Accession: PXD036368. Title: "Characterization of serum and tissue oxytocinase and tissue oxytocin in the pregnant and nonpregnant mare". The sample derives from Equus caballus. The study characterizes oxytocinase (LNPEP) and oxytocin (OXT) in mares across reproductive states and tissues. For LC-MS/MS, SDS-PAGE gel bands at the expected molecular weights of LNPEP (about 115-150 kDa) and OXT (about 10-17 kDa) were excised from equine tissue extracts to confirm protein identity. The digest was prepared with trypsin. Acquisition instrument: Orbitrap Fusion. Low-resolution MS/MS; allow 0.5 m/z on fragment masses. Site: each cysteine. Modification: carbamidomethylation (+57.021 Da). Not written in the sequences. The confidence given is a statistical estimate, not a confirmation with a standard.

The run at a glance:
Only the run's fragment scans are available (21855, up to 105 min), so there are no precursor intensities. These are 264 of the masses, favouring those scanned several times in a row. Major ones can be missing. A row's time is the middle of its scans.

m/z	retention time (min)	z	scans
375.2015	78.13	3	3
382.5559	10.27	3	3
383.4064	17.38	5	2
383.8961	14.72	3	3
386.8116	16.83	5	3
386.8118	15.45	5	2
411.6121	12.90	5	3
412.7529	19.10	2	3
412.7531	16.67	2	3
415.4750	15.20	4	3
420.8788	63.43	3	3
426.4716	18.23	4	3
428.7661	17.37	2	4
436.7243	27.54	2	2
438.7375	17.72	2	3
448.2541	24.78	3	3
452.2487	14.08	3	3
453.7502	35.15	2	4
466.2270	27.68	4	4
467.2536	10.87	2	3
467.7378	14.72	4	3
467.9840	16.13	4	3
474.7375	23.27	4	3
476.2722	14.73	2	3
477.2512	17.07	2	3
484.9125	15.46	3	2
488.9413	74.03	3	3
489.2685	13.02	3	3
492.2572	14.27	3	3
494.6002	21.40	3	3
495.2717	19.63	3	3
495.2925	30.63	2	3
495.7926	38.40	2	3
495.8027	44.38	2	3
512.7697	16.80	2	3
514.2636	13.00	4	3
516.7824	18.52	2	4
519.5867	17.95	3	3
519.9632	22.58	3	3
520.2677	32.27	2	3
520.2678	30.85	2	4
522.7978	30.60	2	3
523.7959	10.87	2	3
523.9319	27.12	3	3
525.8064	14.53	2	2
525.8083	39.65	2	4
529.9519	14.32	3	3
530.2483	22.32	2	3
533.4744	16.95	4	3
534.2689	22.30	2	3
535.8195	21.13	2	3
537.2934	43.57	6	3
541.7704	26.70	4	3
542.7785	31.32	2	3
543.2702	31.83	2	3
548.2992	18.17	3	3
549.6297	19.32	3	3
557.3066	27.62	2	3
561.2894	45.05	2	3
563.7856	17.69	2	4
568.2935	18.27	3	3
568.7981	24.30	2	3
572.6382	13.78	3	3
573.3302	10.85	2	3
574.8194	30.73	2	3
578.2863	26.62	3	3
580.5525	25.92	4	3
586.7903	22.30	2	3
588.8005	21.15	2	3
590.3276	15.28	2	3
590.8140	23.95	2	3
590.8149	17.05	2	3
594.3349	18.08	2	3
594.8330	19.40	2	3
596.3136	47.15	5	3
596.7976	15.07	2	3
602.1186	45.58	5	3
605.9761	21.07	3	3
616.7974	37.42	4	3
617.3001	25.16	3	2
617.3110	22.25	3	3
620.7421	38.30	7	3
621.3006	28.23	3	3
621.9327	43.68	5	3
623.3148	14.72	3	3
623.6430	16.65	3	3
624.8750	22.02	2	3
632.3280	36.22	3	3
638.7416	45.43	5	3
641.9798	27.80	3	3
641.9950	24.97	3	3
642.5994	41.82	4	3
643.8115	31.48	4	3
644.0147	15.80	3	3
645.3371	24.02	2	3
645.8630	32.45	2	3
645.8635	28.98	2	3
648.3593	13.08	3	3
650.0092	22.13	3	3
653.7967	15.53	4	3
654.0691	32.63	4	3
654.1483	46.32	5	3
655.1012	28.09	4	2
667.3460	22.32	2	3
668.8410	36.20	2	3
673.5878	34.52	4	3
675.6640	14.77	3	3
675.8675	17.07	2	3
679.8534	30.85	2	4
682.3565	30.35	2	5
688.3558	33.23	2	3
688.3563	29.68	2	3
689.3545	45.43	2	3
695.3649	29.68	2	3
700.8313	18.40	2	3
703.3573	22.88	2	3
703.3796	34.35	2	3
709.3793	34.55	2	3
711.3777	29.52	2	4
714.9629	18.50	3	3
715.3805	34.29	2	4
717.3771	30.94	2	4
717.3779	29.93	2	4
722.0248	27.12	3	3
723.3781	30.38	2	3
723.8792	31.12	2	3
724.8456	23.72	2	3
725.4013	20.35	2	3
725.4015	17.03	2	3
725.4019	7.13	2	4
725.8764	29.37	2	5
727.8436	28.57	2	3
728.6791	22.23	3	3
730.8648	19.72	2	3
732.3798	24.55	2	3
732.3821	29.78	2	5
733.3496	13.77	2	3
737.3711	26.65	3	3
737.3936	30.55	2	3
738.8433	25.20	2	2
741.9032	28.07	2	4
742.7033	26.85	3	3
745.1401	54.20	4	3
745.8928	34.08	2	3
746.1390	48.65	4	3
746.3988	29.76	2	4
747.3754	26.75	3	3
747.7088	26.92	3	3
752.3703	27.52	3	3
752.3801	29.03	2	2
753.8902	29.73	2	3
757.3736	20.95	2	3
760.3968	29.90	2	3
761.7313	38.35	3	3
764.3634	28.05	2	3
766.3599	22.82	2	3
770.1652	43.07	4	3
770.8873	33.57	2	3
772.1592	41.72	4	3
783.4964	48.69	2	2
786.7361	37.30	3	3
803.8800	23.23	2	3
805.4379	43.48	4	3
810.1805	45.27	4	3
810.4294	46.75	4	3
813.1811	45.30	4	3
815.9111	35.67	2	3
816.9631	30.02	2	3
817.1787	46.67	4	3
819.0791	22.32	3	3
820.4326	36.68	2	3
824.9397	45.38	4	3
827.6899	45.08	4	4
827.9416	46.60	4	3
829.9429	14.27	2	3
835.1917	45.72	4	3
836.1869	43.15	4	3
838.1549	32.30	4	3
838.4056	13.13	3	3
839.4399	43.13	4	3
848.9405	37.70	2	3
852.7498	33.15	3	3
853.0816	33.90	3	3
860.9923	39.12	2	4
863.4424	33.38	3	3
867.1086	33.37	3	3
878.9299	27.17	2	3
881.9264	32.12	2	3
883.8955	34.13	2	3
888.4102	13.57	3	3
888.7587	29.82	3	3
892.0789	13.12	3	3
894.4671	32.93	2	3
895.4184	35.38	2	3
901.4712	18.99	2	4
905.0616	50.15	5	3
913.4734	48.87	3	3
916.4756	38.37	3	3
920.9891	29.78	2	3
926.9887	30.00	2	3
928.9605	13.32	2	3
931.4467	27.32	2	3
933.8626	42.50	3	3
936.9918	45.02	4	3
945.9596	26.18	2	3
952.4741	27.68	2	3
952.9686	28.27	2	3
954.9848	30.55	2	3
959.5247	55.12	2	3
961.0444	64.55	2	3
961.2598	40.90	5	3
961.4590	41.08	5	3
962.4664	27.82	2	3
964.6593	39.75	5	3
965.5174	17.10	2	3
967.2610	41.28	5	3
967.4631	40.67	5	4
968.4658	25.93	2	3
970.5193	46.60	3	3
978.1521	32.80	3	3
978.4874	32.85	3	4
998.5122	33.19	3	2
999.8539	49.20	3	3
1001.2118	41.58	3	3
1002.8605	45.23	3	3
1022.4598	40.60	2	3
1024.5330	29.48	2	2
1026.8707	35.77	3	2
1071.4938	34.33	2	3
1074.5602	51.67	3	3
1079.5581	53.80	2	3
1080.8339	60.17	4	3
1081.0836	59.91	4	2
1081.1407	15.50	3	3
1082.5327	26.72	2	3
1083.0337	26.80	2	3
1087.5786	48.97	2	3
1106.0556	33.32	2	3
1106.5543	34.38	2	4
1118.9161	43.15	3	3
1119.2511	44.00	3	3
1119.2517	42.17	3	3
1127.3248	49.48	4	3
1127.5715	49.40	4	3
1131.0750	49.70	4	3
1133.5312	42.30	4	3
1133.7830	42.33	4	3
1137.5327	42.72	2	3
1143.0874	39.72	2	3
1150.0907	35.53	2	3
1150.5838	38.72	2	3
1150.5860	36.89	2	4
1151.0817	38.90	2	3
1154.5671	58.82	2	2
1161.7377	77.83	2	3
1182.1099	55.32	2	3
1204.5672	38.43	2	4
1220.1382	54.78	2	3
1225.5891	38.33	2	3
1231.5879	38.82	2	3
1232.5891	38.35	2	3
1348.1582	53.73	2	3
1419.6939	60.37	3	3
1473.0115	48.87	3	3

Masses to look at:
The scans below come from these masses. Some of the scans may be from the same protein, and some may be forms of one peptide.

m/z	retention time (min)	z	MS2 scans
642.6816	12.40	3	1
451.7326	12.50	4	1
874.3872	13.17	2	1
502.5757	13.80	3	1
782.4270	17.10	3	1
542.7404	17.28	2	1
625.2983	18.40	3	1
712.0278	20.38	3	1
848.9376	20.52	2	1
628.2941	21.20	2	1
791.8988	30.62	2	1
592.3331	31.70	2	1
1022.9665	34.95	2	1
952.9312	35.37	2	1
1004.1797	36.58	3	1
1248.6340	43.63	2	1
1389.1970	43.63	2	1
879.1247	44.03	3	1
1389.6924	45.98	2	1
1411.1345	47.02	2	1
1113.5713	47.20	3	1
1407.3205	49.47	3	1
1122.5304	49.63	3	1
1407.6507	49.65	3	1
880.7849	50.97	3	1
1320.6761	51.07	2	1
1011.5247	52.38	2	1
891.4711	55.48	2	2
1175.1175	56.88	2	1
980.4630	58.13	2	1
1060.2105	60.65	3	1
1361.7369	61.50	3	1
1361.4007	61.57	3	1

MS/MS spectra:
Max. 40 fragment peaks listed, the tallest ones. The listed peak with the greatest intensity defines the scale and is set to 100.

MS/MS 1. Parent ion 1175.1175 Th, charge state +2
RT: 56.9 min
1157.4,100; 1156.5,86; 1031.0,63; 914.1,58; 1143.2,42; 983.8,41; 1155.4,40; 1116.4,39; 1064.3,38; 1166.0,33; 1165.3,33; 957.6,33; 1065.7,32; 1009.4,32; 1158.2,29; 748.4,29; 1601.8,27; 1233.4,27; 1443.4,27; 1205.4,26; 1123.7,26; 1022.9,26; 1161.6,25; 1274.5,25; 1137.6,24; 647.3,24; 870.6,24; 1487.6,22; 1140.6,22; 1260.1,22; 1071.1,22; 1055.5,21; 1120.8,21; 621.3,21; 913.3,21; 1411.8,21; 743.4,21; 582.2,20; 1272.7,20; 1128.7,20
Ion assignments:
y5	647.3
y6	748.4
y17++	1009.4
y18++	1065.7
y10	1161.6
precursor-H2O++	1166.0
y11	1274.5
y12	1411.8
b13	1487.6
ID: AFIFIDETHITQALTWLSNK selected as M+1 (likely)

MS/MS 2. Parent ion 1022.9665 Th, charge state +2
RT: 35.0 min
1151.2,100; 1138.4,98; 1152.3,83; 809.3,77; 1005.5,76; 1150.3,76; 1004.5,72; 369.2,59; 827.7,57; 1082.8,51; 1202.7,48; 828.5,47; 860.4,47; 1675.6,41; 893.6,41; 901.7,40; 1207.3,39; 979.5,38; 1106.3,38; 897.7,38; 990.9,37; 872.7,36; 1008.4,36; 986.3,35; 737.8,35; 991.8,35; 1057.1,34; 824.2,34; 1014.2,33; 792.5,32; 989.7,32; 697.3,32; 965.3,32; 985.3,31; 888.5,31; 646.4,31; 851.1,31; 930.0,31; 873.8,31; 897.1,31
Ion assignments:
y3	369.2
y6	697.3
y7	860.4
precursor-NH3++	1014.2
b14	1675.6
ID: SVLGNNFCEYYVNDPPR selected as M+1 (toss-up)

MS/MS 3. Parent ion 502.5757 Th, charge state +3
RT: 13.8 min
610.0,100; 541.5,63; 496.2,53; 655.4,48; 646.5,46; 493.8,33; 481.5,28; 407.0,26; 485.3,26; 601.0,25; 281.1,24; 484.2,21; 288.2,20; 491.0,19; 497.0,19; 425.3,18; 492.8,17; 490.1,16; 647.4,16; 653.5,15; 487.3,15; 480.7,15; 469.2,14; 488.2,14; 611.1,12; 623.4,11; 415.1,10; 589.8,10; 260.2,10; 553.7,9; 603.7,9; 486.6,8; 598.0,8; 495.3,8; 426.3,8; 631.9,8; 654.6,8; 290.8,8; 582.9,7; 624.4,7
Ion assignments:
a2	260.2
b2	288.2
b3	425.3
y4	469.2
y9++	492.8
y10++	541.5
y11++	610.0
ID: TWHPLSADEGQHK (likely)

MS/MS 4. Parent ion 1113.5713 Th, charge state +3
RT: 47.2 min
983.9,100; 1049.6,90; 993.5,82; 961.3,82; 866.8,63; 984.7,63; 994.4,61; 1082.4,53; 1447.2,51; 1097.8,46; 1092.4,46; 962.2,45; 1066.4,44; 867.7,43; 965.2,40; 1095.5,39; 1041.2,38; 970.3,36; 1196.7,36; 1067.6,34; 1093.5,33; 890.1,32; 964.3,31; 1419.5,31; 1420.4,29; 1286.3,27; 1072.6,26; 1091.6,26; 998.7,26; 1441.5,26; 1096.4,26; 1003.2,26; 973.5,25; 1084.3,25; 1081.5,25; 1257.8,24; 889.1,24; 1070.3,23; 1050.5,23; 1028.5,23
Ion assignments: none
ID: not identified

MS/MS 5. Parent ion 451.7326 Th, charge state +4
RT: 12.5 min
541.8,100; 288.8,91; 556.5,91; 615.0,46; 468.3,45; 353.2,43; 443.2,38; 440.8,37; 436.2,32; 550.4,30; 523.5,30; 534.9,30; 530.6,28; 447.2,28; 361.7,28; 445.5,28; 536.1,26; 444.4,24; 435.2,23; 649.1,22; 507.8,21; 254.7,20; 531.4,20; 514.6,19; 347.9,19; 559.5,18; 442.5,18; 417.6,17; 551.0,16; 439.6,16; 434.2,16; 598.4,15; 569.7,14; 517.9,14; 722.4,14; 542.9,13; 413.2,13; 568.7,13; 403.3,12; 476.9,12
Ion assignments:
b4++	254.7
y5++	288.8
y6++	353.2
y7++	417.6
b7++	435.2
y8++	468.3
y13+++	523.5
y9++	541.8
b9++	550.4
y14+++	556.5
y10++	598.4
b10++	615.0
y11++	649.1
b6	722.4
ID: HVRDTLFTEESGTRR (near certain)

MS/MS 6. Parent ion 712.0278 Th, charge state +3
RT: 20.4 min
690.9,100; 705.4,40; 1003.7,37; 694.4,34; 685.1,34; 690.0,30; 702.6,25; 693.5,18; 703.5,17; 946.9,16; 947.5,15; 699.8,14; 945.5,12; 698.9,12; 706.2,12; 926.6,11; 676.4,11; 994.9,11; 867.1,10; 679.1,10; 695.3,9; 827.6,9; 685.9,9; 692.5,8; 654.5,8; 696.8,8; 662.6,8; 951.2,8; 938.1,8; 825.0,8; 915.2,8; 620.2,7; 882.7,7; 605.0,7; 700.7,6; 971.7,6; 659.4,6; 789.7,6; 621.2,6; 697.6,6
Ion assignments:
y10++	605.0
y11++	654.5
y14++	825.0
b7	827.6
y15++	882.7
b8	926.6
b16++	951.2
y17++	1003.7
ID: KLEDDILVM(+15.99)DDQNNKLSK (near certain)

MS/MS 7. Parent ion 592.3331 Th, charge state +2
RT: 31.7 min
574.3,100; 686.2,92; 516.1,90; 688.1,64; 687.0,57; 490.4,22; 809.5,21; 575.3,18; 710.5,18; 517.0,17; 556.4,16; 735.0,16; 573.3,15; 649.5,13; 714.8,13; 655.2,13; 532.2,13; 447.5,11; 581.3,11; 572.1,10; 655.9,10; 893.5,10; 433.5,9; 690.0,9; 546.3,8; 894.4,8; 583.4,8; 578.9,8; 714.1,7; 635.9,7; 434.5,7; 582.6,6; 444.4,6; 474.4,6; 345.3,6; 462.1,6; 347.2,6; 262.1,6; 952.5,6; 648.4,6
Ion assignments:
b3	262.1
y3	345.3
a4	347.2
y4	444.4
y8++	462.1
b5	474.4
y9++	490.4
y5	581.3
precursor-H2O++	583.4
y6	710.5
y7	809.5
b9	952.5
ID: GFGLVEHVLGR (very likely)

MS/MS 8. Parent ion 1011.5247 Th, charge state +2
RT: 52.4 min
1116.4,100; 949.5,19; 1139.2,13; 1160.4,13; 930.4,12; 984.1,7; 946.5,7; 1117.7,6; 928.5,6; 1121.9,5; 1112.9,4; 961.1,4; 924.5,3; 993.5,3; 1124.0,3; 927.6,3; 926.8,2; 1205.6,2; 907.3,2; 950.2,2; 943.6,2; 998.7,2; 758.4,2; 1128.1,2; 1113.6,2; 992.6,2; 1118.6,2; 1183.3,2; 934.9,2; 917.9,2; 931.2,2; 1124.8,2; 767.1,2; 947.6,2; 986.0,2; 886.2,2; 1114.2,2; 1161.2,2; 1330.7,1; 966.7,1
Ion assignments: none
ID: none found

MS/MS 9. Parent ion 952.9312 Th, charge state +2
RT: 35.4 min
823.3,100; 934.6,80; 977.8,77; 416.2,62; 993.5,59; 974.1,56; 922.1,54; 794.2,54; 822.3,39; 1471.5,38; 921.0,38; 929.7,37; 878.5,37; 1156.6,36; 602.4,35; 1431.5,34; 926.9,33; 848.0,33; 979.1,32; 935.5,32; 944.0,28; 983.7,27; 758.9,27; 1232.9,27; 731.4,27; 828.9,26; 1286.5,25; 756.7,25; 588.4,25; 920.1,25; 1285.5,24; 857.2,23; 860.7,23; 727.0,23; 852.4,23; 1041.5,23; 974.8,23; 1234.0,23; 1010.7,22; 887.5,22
Ion assignments:
y3	416.2
y5	602.4
y6	731.4
y13++	828.9
y7	878.5
precursor-H2O++	944.0
y8	993.5
y9	1156.6
y10 or b10-H2O	1285.5
b10-NH3	1286.5
ID: FTLEEEYDM(+15.99)ESVLQR (near certain)

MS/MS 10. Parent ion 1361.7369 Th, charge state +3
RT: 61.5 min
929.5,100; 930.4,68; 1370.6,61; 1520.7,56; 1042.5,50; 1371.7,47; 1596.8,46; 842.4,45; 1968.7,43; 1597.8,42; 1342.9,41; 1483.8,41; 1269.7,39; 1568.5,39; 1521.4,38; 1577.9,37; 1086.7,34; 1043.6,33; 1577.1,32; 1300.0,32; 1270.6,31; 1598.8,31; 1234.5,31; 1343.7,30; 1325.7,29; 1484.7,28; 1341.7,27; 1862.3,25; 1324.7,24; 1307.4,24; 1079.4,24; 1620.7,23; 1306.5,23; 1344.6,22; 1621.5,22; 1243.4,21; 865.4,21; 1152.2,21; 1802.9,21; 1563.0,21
Ion assignments:
y7	842.4
y8	929.5
y8 isotope	930.4
y9	1042.5
y9 isotope	1043.6
b21++	1079.4
b24++	1243.4
y11	1269.7
y11 isotope	1270.6
b25++	1300.0
b13	1325.7
y12	1370.6
y12 isotope	1371.7
y13	1483.8
y13 isotope	1484.7
b29++	1520.7
y29++	1563.0
b30++	1577.1
y14	1596.8
y14 isotope	1597.8
b31++	1620.7
ID: IVYKPVSVAGPTLETFVGANINTILITNLLSGM(+15.99)DYNVK selected as M+2 (toss-up) or IVYKPVSVAGPTLETFVGAN(+0.98)INTILITNLLSGM(+15.99)DYNVK selected as M+1 (long shot) or IVYKPVSVAGPTLETFVGANIN(+0.98)TILITNLLSGM(+15.99)DYNVK selected as M+1 (long shot) or IVYKPVSVAGPTLETFVGANINTILITN(+0.98)LLSGM(+15.99)DYNVK selected as M+1 (long shot)
The extra dalton could be deamidation or an isotope peak.

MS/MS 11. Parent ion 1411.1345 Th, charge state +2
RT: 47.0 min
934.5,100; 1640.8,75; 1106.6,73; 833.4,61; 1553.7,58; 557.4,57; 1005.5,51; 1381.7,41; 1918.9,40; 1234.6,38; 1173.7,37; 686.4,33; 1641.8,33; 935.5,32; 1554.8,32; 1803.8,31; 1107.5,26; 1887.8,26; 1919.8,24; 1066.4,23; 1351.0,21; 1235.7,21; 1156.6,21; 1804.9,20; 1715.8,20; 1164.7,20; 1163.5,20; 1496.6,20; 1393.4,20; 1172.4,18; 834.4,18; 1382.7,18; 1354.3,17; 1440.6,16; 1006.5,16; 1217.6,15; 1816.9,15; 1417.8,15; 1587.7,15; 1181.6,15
Ion assignments:
y5	557.4
y6	686.4
y7	833.4
y7 isotope	834.4
y8	934.5
y8 isotope	935.5
y9	1005.5
y9 isotope	1006.5
y10	1106.6
y10 isotope	1107.5
b9-H2O	1163.5
b9-NH3	1164.7
y20++	1172.4
b9	1181.6
y11-NH3	1217.6
y11	1234.6
y11 isotope	1235.7
y12	1381.7
y12 isotope	1382.7
b12	1440.6
y13	1496.6
y14	1553.7
y14 isotope	1554.8
b13	1587.7
y15	1640.8
y15 isotope	1641.8
b14	1715.8
y16	1803.8
y16 isotope	1804.9
b15	1816.9
b16	1887.8
y17	1918.9
y17 isotope	1919.8
ID: TLTYFNYDYSGDFQTATFEGPEVR (near certain)

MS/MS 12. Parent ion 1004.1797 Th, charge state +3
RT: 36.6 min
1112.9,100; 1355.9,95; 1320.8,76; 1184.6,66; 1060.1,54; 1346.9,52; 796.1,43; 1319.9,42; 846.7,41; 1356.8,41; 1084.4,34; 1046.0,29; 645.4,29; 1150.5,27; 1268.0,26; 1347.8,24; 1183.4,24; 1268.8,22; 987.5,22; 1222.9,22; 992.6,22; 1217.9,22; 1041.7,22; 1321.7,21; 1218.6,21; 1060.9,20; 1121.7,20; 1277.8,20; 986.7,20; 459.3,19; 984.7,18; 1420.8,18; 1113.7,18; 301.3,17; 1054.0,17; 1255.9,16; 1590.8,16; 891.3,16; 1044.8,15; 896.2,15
Ion assignments:
y3	301.3
y5	459.3
y7	645.4
y16++	796.1
y17++	846.7
y18++	896.2
y11	987.5
a9	992.6
y21++	1060.1
b22++	1183.4
b23-H2O++ or b23-NH3++	1218.6
b24-H2O++	1268.0
b12	1319.9
b26-H2O++	1346.9
b26++	1355.9
b13	1420.8
y16	1590.8
ID: ALLSNTEYKVTVTPIYDDGEGVSVSAPGK (very likely)

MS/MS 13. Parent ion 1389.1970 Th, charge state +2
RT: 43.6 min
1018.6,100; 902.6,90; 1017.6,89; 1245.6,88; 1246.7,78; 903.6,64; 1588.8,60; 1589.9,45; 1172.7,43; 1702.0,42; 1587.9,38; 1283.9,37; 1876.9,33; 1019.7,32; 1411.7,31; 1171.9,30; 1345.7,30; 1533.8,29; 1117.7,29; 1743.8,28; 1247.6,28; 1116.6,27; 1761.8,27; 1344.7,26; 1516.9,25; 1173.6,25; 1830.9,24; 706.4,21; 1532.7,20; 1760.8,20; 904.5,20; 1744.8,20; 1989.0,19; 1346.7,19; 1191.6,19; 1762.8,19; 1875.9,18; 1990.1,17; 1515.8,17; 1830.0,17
Ion assignments:
y6	706.4
y8	902.6
y8 isotope	903.6
y9	1017.6
y10	1116.6
y11	1245.6
y11 isotope	1246.7
y12	1344.7
b14	1532.7
y14	1587.9
b16-NH3	1743.8
b16-NH3 isotope	1744.8
b16	1760.8
b16 isotope	1761.8
y16	1830.0
b17	1875.9
ID: IVYNNADGTEINEVEVDPVTTFPLK (very likely)

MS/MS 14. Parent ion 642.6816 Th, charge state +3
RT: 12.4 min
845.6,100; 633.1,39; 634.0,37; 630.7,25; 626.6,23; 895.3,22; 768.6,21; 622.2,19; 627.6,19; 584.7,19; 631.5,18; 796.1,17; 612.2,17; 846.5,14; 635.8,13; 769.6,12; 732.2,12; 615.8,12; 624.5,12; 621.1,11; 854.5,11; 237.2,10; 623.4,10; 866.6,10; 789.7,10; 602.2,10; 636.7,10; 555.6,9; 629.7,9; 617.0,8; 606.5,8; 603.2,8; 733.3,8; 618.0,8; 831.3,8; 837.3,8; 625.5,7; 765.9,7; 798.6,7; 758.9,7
Ion assignments:
b2	237.2
y13++	732.2
y14++	796.1
b14++	798.6
y15++	845.6
y16++	895.3
ID: HVVQSLSTQQEKETIAK (very likely)

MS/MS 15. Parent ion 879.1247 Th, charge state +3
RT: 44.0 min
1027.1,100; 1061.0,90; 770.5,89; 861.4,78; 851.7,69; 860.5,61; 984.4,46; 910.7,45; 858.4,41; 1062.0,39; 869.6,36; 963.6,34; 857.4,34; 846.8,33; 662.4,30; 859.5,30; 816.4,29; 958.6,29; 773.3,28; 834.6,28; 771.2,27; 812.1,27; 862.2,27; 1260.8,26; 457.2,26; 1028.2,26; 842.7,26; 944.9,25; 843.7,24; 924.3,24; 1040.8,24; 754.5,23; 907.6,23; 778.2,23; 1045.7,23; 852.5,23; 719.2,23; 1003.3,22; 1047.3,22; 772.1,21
Ion assignments:
b12++	662.4
b13++	719.2
b14++ or y7-H2O	754.5
b15++	812.1
b8	816.4
y16++	910.7
y19++	1047.3
ID: KLDGEASDLHEQIADLQAQIAELK (very likely)

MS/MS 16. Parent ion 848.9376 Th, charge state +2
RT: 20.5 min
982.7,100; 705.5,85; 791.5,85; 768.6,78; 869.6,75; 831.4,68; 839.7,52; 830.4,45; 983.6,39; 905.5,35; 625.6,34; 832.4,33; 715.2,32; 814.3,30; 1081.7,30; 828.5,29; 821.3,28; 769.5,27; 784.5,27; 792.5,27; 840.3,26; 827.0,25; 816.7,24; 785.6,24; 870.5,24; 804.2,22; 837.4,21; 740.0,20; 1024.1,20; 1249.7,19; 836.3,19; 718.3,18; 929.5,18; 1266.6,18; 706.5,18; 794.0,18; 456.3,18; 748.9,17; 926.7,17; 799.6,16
Ion assignments:
y4	456.3
y12++	625.6
y13++	705.5
b7	715.2
y7	768.6
y7 isotope	769.5
y15++	791.5
b8	828.5
precursor-H2O++	839.7
y8	869.6
y8 isotope	870.5
b9	929.5
y9	982.7
y9 isotope	983.6
y10	1081.7
y12	1249.7
ID: DGDCPAVLTPSKPLAR (near certain)

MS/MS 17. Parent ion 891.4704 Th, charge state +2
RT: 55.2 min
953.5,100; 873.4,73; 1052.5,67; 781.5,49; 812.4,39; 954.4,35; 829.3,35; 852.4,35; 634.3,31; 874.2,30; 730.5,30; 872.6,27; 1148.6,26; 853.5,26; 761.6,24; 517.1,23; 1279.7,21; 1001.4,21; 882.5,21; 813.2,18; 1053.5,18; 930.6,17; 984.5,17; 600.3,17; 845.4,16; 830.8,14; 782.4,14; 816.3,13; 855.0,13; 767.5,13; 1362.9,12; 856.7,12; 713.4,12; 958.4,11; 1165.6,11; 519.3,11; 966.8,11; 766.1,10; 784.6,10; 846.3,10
Ion assignments:
y5	519.3
b5-NH3	600.3
y6	634.3
b6-NH3	713.4
b6	730.5
y14++	761.6
y7	781.5
y7 isotope	782.4
b7-NH3	812.4
b7-NH3 isotope	813.2
b7	829.3
y8	852.4
precursor-H2O++	882.5
b8	930.6
y9	953.5
y9 isotope	954.4
b9-NH3	984.5
y10	1052.5
y10 isotope	1053.5
b10 or y11-NH3	1148.6
y11	1165.6
y12	1279.7
ID: LFLENLVTAFDVGSEK (near certain)

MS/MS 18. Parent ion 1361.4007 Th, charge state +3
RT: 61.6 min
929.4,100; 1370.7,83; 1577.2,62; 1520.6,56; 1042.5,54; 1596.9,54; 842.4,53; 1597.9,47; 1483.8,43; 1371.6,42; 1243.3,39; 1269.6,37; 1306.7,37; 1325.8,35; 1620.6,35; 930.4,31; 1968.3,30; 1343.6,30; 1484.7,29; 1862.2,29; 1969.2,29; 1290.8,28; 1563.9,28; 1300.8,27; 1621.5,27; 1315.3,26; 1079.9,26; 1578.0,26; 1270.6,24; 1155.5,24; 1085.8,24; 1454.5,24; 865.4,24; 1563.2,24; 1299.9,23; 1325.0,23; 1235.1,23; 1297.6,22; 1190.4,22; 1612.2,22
Ion assignments:
y7	842.4
y8	929.4
y8 isotope	930.4
y9	1042.5
y10	1155.5
y22++	1190.4
b24++	1243.3
y11	1269.6
y11 isotope	1270.6
b25++	1299.9
b13	1325.8
y12	1370.7
y12 isotope	1371.6
y13	1483.8
y13 isotope	1484.7
b29++	1520.6
y29++	1563.2
b30++	1577.2
y14	1596.9
y14 isotope	1597.9
b31++	1620.6
b37++	1968.3
ID: IVYKPVSVAGPTLETFVGANINTILITNLLSGM(+15.99)DYNVK selected as M+1 (likely) or IVYKPVSVAGPTLETFVGAN(+0.98)INTILITNLLSGM(+15.99)DYNVK (long shot) or IVYKPVSVAGPTLETFVGANIN(+0.98)TILITNLLSGM(+15.99)DYNVK (long shot)

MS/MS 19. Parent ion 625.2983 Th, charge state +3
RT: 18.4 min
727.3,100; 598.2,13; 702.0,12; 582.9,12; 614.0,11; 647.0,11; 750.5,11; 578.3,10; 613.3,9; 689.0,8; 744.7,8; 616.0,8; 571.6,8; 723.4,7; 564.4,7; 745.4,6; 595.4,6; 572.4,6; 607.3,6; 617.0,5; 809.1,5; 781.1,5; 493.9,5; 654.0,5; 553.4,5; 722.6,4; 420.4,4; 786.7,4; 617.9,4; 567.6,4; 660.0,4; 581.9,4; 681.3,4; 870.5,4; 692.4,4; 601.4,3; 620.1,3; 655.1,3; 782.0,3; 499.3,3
Ion assignments:
b5-H2O	564.4
y5-NH3	578.3
y9++	582.9
y5	595.4
y10++	647.0
b6-H2O	692.4
y6	723.4
y7	870.5
ID: EQKPVQM(+15.99)M(+15.99)FQEATFK (near certain)

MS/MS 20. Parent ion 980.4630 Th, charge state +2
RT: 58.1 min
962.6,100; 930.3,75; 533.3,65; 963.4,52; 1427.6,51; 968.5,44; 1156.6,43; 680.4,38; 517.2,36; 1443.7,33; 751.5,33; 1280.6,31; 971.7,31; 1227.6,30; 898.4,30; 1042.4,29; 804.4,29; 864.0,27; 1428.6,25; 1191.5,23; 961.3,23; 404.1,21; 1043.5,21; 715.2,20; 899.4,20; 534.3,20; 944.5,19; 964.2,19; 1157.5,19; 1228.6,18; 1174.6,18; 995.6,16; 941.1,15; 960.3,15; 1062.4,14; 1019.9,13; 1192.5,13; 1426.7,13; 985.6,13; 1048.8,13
Ion assignments:
b3	404.1
b4	517.2
y4	533.3
y4 isotope	534.3
y5	680.4
b6-H2O	715.2
y6	751.5
b7	804.4
y7	898.4
y7 isotope	899.4
precursor-H2O++	971.7
y8	985.6
y9	1042.4
y9 isotope	1043.5
b10	1062.4
y10	1156.6
y10 isotope	1157.5
b11-H2O	1191.5
y11	1227.6
y11 isotope	1228.6
b12	1280.6
y13-NH3	1426.7
b13	1427.6
b13 isotope	1428.6
y13	1443.7
ID: (+42.01)-M(+15.99)DVLSEANGSFAFCLLK (near certain)

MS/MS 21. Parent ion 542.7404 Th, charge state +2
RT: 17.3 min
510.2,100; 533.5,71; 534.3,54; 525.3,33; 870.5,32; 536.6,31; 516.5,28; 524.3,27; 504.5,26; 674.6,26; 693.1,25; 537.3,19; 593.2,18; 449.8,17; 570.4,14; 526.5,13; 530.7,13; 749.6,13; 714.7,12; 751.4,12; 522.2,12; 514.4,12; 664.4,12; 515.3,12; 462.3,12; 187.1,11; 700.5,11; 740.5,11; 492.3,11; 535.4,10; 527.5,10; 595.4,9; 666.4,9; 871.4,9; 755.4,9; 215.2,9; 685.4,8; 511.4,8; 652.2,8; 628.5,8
Ion assignments:
b2	187.1
y8++	449.8
y4	462.3
b5	492.3
precursor-H2O++	533.5
y5	593.2
y6	664.4
y7	751.4
ID: ADFSAMSAER (near certain)

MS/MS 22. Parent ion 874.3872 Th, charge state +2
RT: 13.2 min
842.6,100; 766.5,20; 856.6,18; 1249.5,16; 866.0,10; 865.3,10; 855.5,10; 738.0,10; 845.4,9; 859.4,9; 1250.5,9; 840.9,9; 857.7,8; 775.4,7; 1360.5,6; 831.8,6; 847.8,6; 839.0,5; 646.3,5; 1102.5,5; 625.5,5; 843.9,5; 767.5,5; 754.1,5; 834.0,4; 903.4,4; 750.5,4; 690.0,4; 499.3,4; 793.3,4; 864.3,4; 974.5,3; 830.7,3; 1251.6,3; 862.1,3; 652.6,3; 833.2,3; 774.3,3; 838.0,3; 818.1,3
Ion assignments:
y10++	625.5
y11++	690.0
b6	774.3
y6	775.4
b7	845.4
precursor-H2O++	865.3
y7	903.4
y8	974.5
y10	1249.5
y10 isotope	1250.5
b11	1360.5
ID: (-17.03)-QEEEM(+15.99)QAKEEELQK (near certain)

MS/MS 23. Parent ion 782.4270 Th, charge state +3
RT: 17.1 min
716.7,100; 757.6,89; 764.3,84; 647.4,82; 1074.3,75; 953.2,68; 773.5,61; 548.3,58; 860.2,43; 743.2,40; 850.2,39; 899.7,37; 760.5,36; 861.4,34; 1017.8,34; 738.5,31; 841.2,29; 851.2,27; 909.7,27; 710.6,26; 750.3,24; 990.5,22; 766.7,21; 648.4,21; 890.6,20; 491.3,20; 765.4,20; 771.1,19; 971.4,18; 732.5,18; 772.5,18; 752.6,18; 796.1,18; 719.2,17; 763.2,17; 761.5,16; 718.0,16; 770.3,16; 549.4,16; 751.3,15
Ion assignments:
y5	491.3
y6	548.3
y6 isotope	549.4
y7	647.4
y7 isotope	648.4
y20+++	716.7
y14++	738.5
b13++	743.2
y8	760.5
y8 isotope	761.5
y15++	796.1
b15-H2O++	841.2
b15++	850.2
y16++	860.2
y9	861.4
b16-H2O++	890.6
b16++	899.7
y17++	909.7
y18++	953.2
b9	971.4
y10	990.5
y19++	1017.8
y20++	1074.3
ID: VVIESVQDTKKQETIVGGGTTR (near certain)

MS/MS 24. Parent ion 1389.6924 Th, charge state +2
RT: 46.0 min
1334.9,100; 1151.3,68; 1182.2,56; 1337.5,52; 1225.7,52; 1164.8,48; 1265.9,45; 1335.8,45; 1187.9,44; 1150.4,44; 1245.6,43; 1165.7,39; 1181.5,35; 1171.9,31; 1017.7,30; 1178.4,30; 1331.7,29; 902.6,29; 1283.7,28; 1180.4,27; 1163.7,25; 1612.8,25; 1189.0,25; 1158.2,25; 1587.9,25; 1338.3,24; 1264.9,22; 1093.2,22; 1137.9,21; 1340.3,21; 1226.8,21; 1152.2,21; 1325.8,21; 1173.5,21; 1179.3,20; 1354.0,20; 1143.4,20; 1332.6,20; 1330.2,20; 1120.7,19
Ion assignments:
y8	902.6
y9	1017.7
a11	1163.7
b11-H2O	1173.5
y11	1245.6
y23++	1283.7
y14	1587.9
ID: IVYNN(+0.98)ADGTEINEVEVDPVTTFPLK (long shot) or IVYN(+0.98)NADGTEINEVEVDPVTTFPLK (long shot)
The fragments leave the site open.

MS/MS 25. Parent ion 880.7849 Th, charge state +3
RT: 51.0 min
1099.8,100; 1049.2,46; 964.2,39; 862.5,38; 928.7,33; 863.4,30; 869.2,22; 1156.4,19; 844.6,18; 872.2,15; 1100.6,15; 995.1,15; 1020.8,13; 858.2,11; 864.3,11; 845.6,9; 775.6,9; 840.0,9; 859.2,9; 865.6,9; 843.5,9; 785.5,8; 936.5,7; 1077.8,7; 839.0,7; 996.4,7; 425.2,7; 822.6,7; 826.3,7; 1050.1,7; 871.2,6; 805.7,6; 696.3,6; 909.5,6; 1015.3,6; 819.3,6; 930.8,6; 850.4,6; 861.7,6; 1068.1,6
Ion assignments:
b5-H2O	425.2
b8-H2O	696.3
b9	785.5
b16++	840.0
y15++	872.2
y16++	928.7
y17++	964.2
y18++	1020.8
y19++	1049.2
y20++	1099.8
y21++	1156.4
ID: GGNTLTGLALNYIFENSFKPEAGAR (very likely)

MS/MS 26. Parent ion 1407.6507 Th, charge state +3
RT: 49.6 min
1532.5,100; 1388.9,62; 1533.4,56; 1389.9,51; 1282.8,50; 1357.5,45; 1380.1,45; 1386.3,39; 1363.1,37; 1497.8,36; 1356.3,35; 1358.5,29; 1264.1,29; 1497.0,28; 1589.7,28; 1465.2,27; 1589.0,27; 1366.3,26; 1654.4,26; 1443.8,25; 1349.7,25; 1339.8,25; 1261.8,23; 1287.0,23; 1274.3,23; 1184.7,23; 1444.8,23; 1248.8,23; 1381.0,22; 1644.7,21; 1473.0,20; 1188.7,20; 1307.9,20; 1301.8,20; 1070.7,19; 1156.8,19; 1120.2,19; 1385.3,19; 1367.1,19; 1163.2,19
Ion assignments:
y18++	1070.7
y19++	1120.2
y10 or y20++	1188.7
b33+++	1248.8
b23++ or y33+++	1264.1
y22++	1282.8
y11	1301.8
y24++	1388.9
b13	1443.8
b13 isotope	1444.8
y26++	1497.0
y27++	1532.5
y28++	1589.0
b28++	1589.7
ID: NADENELQEIASEPDSTHVYNVAEFDLM(+15.99)HTVVESLTR selected as M+2 (likely) or NADEN(+0.98)ELQEIASEPDSTHVYNVAEFDLM(+15.99)HTVVESLTR selected as M+1 (long shot) or NADENELQEIASEPDSTHVYN(+0.98)VAEFDLM(+15.99)HTVVESLTR selected as M+1 (long shot)
The extra dalton could be deamidation or an isotope peak.

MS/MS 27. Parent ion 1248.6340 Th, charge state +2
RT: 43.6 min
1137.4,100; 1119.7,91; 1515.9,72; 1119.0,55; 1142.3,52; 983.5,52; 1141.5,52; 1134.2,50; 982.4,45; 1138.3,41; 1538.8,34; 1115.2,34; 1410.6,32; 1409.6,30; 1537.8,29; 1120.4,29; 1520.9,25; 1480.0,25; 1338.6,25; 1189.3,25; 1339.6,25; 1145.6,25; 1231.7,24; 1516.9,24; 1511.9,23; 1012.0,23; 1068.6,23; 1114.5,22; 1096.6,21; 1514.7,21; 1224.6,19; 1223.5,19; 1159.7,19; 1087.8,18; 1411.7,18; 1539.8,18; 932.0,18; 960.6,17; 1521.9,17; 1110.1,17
Ion assignments:
y8	982.4
b10	1087.8
y10	1223.5
y11	1338.6
y11 isotope	1339.6
y12	1409.6
y12 isotope	1410.6
b14	1514.7
y13	1537.8
y13 isotope	1538.8
ID: TLFLGVTNLQADQIQM(+15.99)TSLCAR (very likely)

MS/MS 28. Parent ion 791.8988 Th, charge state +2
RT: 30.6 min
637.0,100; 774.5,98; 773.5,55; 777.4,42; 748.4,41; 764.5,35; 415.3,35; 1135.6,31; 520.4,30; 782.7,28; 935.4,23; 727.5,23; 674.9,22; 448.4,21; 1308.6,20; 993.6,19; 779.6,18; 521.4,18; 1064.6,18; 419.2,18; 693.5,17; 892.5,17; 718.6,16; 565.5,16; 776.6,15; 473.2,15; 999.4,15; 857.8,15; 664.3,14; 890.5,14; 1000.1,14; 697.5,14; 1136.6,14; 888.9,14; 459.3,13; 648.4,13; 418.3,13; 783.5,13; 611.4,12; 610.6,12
Ion assignments:
b3	448.4
y5	565.5
y11++	637.0
b5	648.4
y6	693.5
y12++	718.6
b7	890.5
y8	935.4
y9	1064.6
y10	1135.6
y10 isotope	1136.6
ID: FYHAELEQLSFAK (near certain)

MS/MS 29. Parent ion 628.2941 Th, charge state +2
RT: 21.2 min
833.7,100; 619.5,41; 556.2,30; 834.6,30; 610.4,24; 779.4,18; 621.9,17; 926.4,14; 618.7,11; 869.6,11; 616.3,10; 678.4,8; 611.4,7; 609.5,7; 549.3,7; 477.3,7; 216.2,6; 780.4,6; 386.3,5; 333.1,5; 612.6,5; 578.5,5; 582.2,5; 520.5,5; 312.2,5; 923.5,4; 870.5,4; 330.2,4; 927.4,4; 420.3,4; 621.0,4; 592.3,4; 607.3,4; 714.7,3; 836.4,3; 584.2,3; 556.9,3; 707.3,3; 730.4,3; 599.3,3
Ion assignments:
b3-H2O	312.2
b3	330.2
y3	333.1
y4	420.3
b4	477.3
y5	549.3
precursor-H2O++	619.5
y6	678.4
b6	707.3
y7	779.4
y7 isotope	780.4
b7	836.4
b8	923.5
y8	926.4
y8 isotope	927.4
ID: DTLFTEESGTR (near certain)

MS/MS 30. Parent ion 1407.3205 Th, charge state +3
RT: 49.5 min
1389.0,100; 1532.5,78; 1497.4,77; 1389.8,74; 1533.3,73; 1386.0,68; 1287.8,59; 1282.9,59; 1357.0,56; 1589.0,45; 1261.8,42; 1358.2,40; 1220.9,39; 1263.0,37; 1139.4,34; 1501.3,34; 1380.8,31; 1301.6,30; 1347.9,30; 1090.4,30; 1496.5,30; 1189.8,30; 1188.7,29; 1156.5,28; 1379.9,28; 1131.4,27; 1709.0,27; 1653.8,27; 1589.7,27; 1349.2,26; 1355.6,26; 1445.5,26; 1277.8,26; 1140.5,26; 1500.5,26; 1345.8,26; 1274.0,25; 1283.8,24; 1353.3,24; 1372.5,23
Ion assignments:
b10	1156.5
y10 or y20++	1188.7
b34+++	1277.8
y22++	1282.9
y11	1301.6
b36+++	1349.2
y24-H2O++	1379.9
y24++	1389.0
y27++	1532.5
y28++	1589.0
b28++	1589.7
b30++	1709.0
ID: NADENELQEIASEPDSTHVYNVAEFDLM(+15.99)HTVVESLTR selected as M+1 (likely) or NADENELQEIASEPDSTHVYN(+0.98)VAEFDLM(+15.99)HTVVESLTR (long shot)
The extra dalton could be deamidation or an isotope peak.

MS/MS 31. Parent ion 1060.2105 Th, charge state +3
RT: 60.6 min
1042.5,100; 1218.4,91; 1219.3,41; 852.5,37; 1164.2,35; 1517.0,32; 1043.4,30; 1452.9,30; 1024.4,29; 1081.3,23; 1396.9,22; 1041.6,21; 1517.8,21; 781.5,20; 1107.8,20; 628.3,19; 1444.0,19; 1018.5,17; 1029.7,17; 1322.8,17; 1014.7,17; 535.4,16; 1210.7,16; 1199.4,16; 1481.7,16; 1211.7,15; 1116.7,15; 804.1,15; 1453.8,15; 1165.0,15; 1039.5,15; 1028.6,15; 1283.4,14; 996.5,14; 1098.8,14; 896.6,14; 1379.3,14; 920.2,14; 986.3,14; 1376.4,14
Ion assignments:
y5	535.4
y7	781.5
y16++	804.1
y8	852.5
b19++	1028.6
b21-H2O++	1098.8
b21++	1107.8
b22++	1164.2
y12	1210.7
b12 or b25++	1322.8
b27-H2O++	1444.0
b27++	1452.9
b28++	1481.7
b29++	1517.0
ID: ILGQDNPSHNVFYSPVSISSALAM(+15.99)VFLGAK (very likely)

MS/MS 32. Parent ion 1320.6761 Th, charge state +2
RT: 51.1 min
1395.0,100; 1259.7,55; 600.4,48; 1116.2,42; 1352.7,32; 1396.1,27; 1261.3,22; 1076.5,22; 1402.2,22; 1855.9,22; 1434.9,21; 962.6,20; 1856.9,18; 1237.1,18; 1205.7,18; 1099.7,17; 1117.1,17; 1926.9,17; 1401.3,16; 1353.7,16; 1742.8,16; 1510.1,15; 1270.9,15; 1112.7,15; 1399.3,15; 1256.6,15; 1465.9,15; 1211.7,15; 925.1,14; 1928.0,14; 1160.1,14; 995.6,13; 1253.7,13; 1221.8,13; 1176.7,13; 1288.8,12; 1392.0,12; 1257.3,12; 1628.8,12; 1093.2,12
Ion assignments:
y6	600.4
y9	962.6
b11-NH3	995.6
y10	1076.5
y20++	1099.7
y11	1205.7
b13	1288.8
y12	1352.7
y12 isotope	1353.7
y13	1465.9
y14	1628.8
y15	1742.8
y16	1855.9
y16 isotope	1856.9
y17	1926.9
y17 isotope	1928.0
ID: GGNTLTGLALNYIFENSFKPEAGAR (very likely)

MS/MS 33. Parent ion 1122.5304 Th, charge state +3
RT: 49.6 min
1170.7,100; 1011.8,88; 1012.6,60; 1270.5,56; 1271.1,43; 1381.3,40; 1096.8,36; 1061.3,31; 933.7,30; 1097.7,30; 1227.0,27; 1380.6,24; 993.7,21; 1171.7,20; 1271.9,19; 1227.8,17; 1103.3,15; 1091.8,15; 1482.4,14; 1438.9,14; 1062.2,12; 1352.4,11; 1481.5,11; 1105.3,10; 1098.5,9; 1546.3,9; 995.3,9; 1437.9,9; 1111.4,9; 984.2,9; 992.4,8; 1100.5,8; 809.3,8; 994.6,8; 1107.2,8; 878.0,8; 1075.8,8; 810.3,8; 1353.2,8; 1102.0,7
Ion assignments:
b7-H2O	809.3
y18++	933.7
y20++	1011.8
y21++	1061.3
y22++	1096.8
y24++	1227.0
y25++	1270.5
y27++	1380.6
y28++	1437.9
y29++	1481.5
ID: EM(+15.99)QSDGYSIFAVGVADADYSELVSIGSKPSAR (very likely)

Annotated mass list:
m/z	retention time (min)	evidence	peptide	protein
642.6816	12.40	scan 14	HVVQSLSTQQEKETIAK	ATP5PB
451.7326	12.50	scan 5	HVRDTLFTEESGTRR	COL14A1
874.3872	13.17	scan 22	(-17.03)-QEEEM(+15.99)QAKEEELQK	MYH11
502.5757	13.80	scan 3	TWHPLSADEGQHK (uncertain)	COL14A1, if the peptide is right
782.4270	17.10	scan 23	VVIESVQDTKKQETIVGGGTTR	COL14A1
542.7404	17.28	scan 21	ADFSAMSAER	SERPINB9
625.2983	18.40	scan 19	EQKPVQM(+15.99)M(+15.99)FQEATFK	SERPINB9
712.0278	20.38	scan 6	KLEDDILVM(+15.99)DDQNNKLSK	MYH11
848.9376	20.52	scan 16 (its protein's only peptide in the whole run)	DGDCPAVLTPSKPLAR	SLC44A2 (rests on one peptide)
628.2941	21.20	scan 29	DTLFTEESGTR	COL14A1
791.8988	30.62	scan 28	FYHAELEQLSFAK	SERPINB9
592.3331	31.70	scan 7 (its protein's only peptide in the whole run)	GFGLVEHVLGR	VKORC1 (rests on one peptide)
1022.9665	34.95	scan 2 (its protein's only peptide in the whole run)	SVLGNNFCEYYVNDPPR selected as M+1 (uncertain)	GCHFR, if the peptide is right (rests on one peptide)
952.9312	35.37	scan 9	FTLEEEYDM(+15.99)ESVLQR	SERPINB9
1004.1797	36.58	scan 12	ALLSNTEYKVTVTPIYDDGEGVSVSAPGK	COL14A1
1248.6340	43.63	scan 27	TLFLGVTNLQADQIQM(+15.99)TSLCAR	COL14A1
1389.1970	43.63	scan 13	IVYNNADGTEINEVEVDPVTTFPLK	COL14A1
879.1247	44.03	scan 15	KLDGEASDLHEQIADLQAQIAELK	MYH11
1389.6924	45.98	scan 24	IVYNN(+0.98)ADGTEINEVEVDPVTTFPLK (only a guess)	COL14A1, if the peptide is right
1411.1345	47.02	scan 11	TLTYFNYDYSGDFQTATFEGPEVR	COL14A1
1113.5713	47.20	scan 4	no label	-
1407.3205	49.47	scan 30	NADENELQEIASEPDSTHVYNVAEFDLM(+15.99)HTVVESLTR selected as M+1 (uncertain)	COL14A1
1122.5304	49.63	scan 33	EM(+15.99)QSDGYSIFAVGVADADYSELVSIGSKPSAR	COL14A1
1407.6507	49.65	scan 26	NADENELQEIASEPDSTHVYNVAEFDLM(+15.99)HTVVESLTR selected as M+2 (uncertain)	COL14A1
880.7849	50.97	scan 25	GGNTLTGLALNYIFENSFKPEAGAR	COL14A1
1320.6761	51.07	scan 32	GGNTLTGLALNYIFENSFKPEAGAR	COL14A1
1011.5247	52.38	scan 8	no label	-
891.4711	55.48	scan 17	LFLENLVTAFDVGSEK	COL14A1
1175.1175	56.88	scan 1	AFIFIDETHITQALTWLSNK selected as M+1 (uncertain)	A2M, if the peptide is right
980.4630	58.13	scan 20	(+42.01)-M(+15.99)DVLSEANGSFAFCLLK	SERPINB9
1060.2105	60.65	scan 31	ILGQDNPSHNVFYSPVSISSALAM(+15.99)VFLGAK	SERPINB9
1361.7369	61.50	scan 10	IVYKPVSVAGPTLETFVGANINTILITNLLSGM(+15.99)DYNVK selected as M+2 (uncertain)	COL14A1
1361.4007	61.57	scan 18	IVYKPVSVAGPTLETFVGANINTILITNLLSGM(+15.99)DYNVK selected as M+1 (modification uncertain)	COL14A1

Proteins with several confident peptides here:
- Scans 5, 10, 11, 12, 13, 17, 18, 23, 25, 26, 27, 29, 30, 32 and 33: 12 peptides of Collagen alpha-1(XIV) chain (COL14A1, A0A9L0RD15). These scans cover residues 179-194, 232-256, 296-332, 567-591, 797-825, 861-898, 917-938, 950-971, 1118-1132, 1156-1187 and 1327-1350 of its 1796 residues. Scans 3 and 24 may belong here too.
- Scans 6, 15 and 22: 3 peptides of Myosin-11 (MYH11, A0A5F5PQB1). These scans cover residues 857-870, 989-1006 and 1066-1089 of its 1979 residues.
- Scans 9, 19, 20, 21, 28 and 31: 6 peptides of Serpin B8 (SERPINB9, A0A9L0RGU0). These scans cover residues 7-53, 117-129, 197-211, 278-292 and 304-313 of its 381 residues.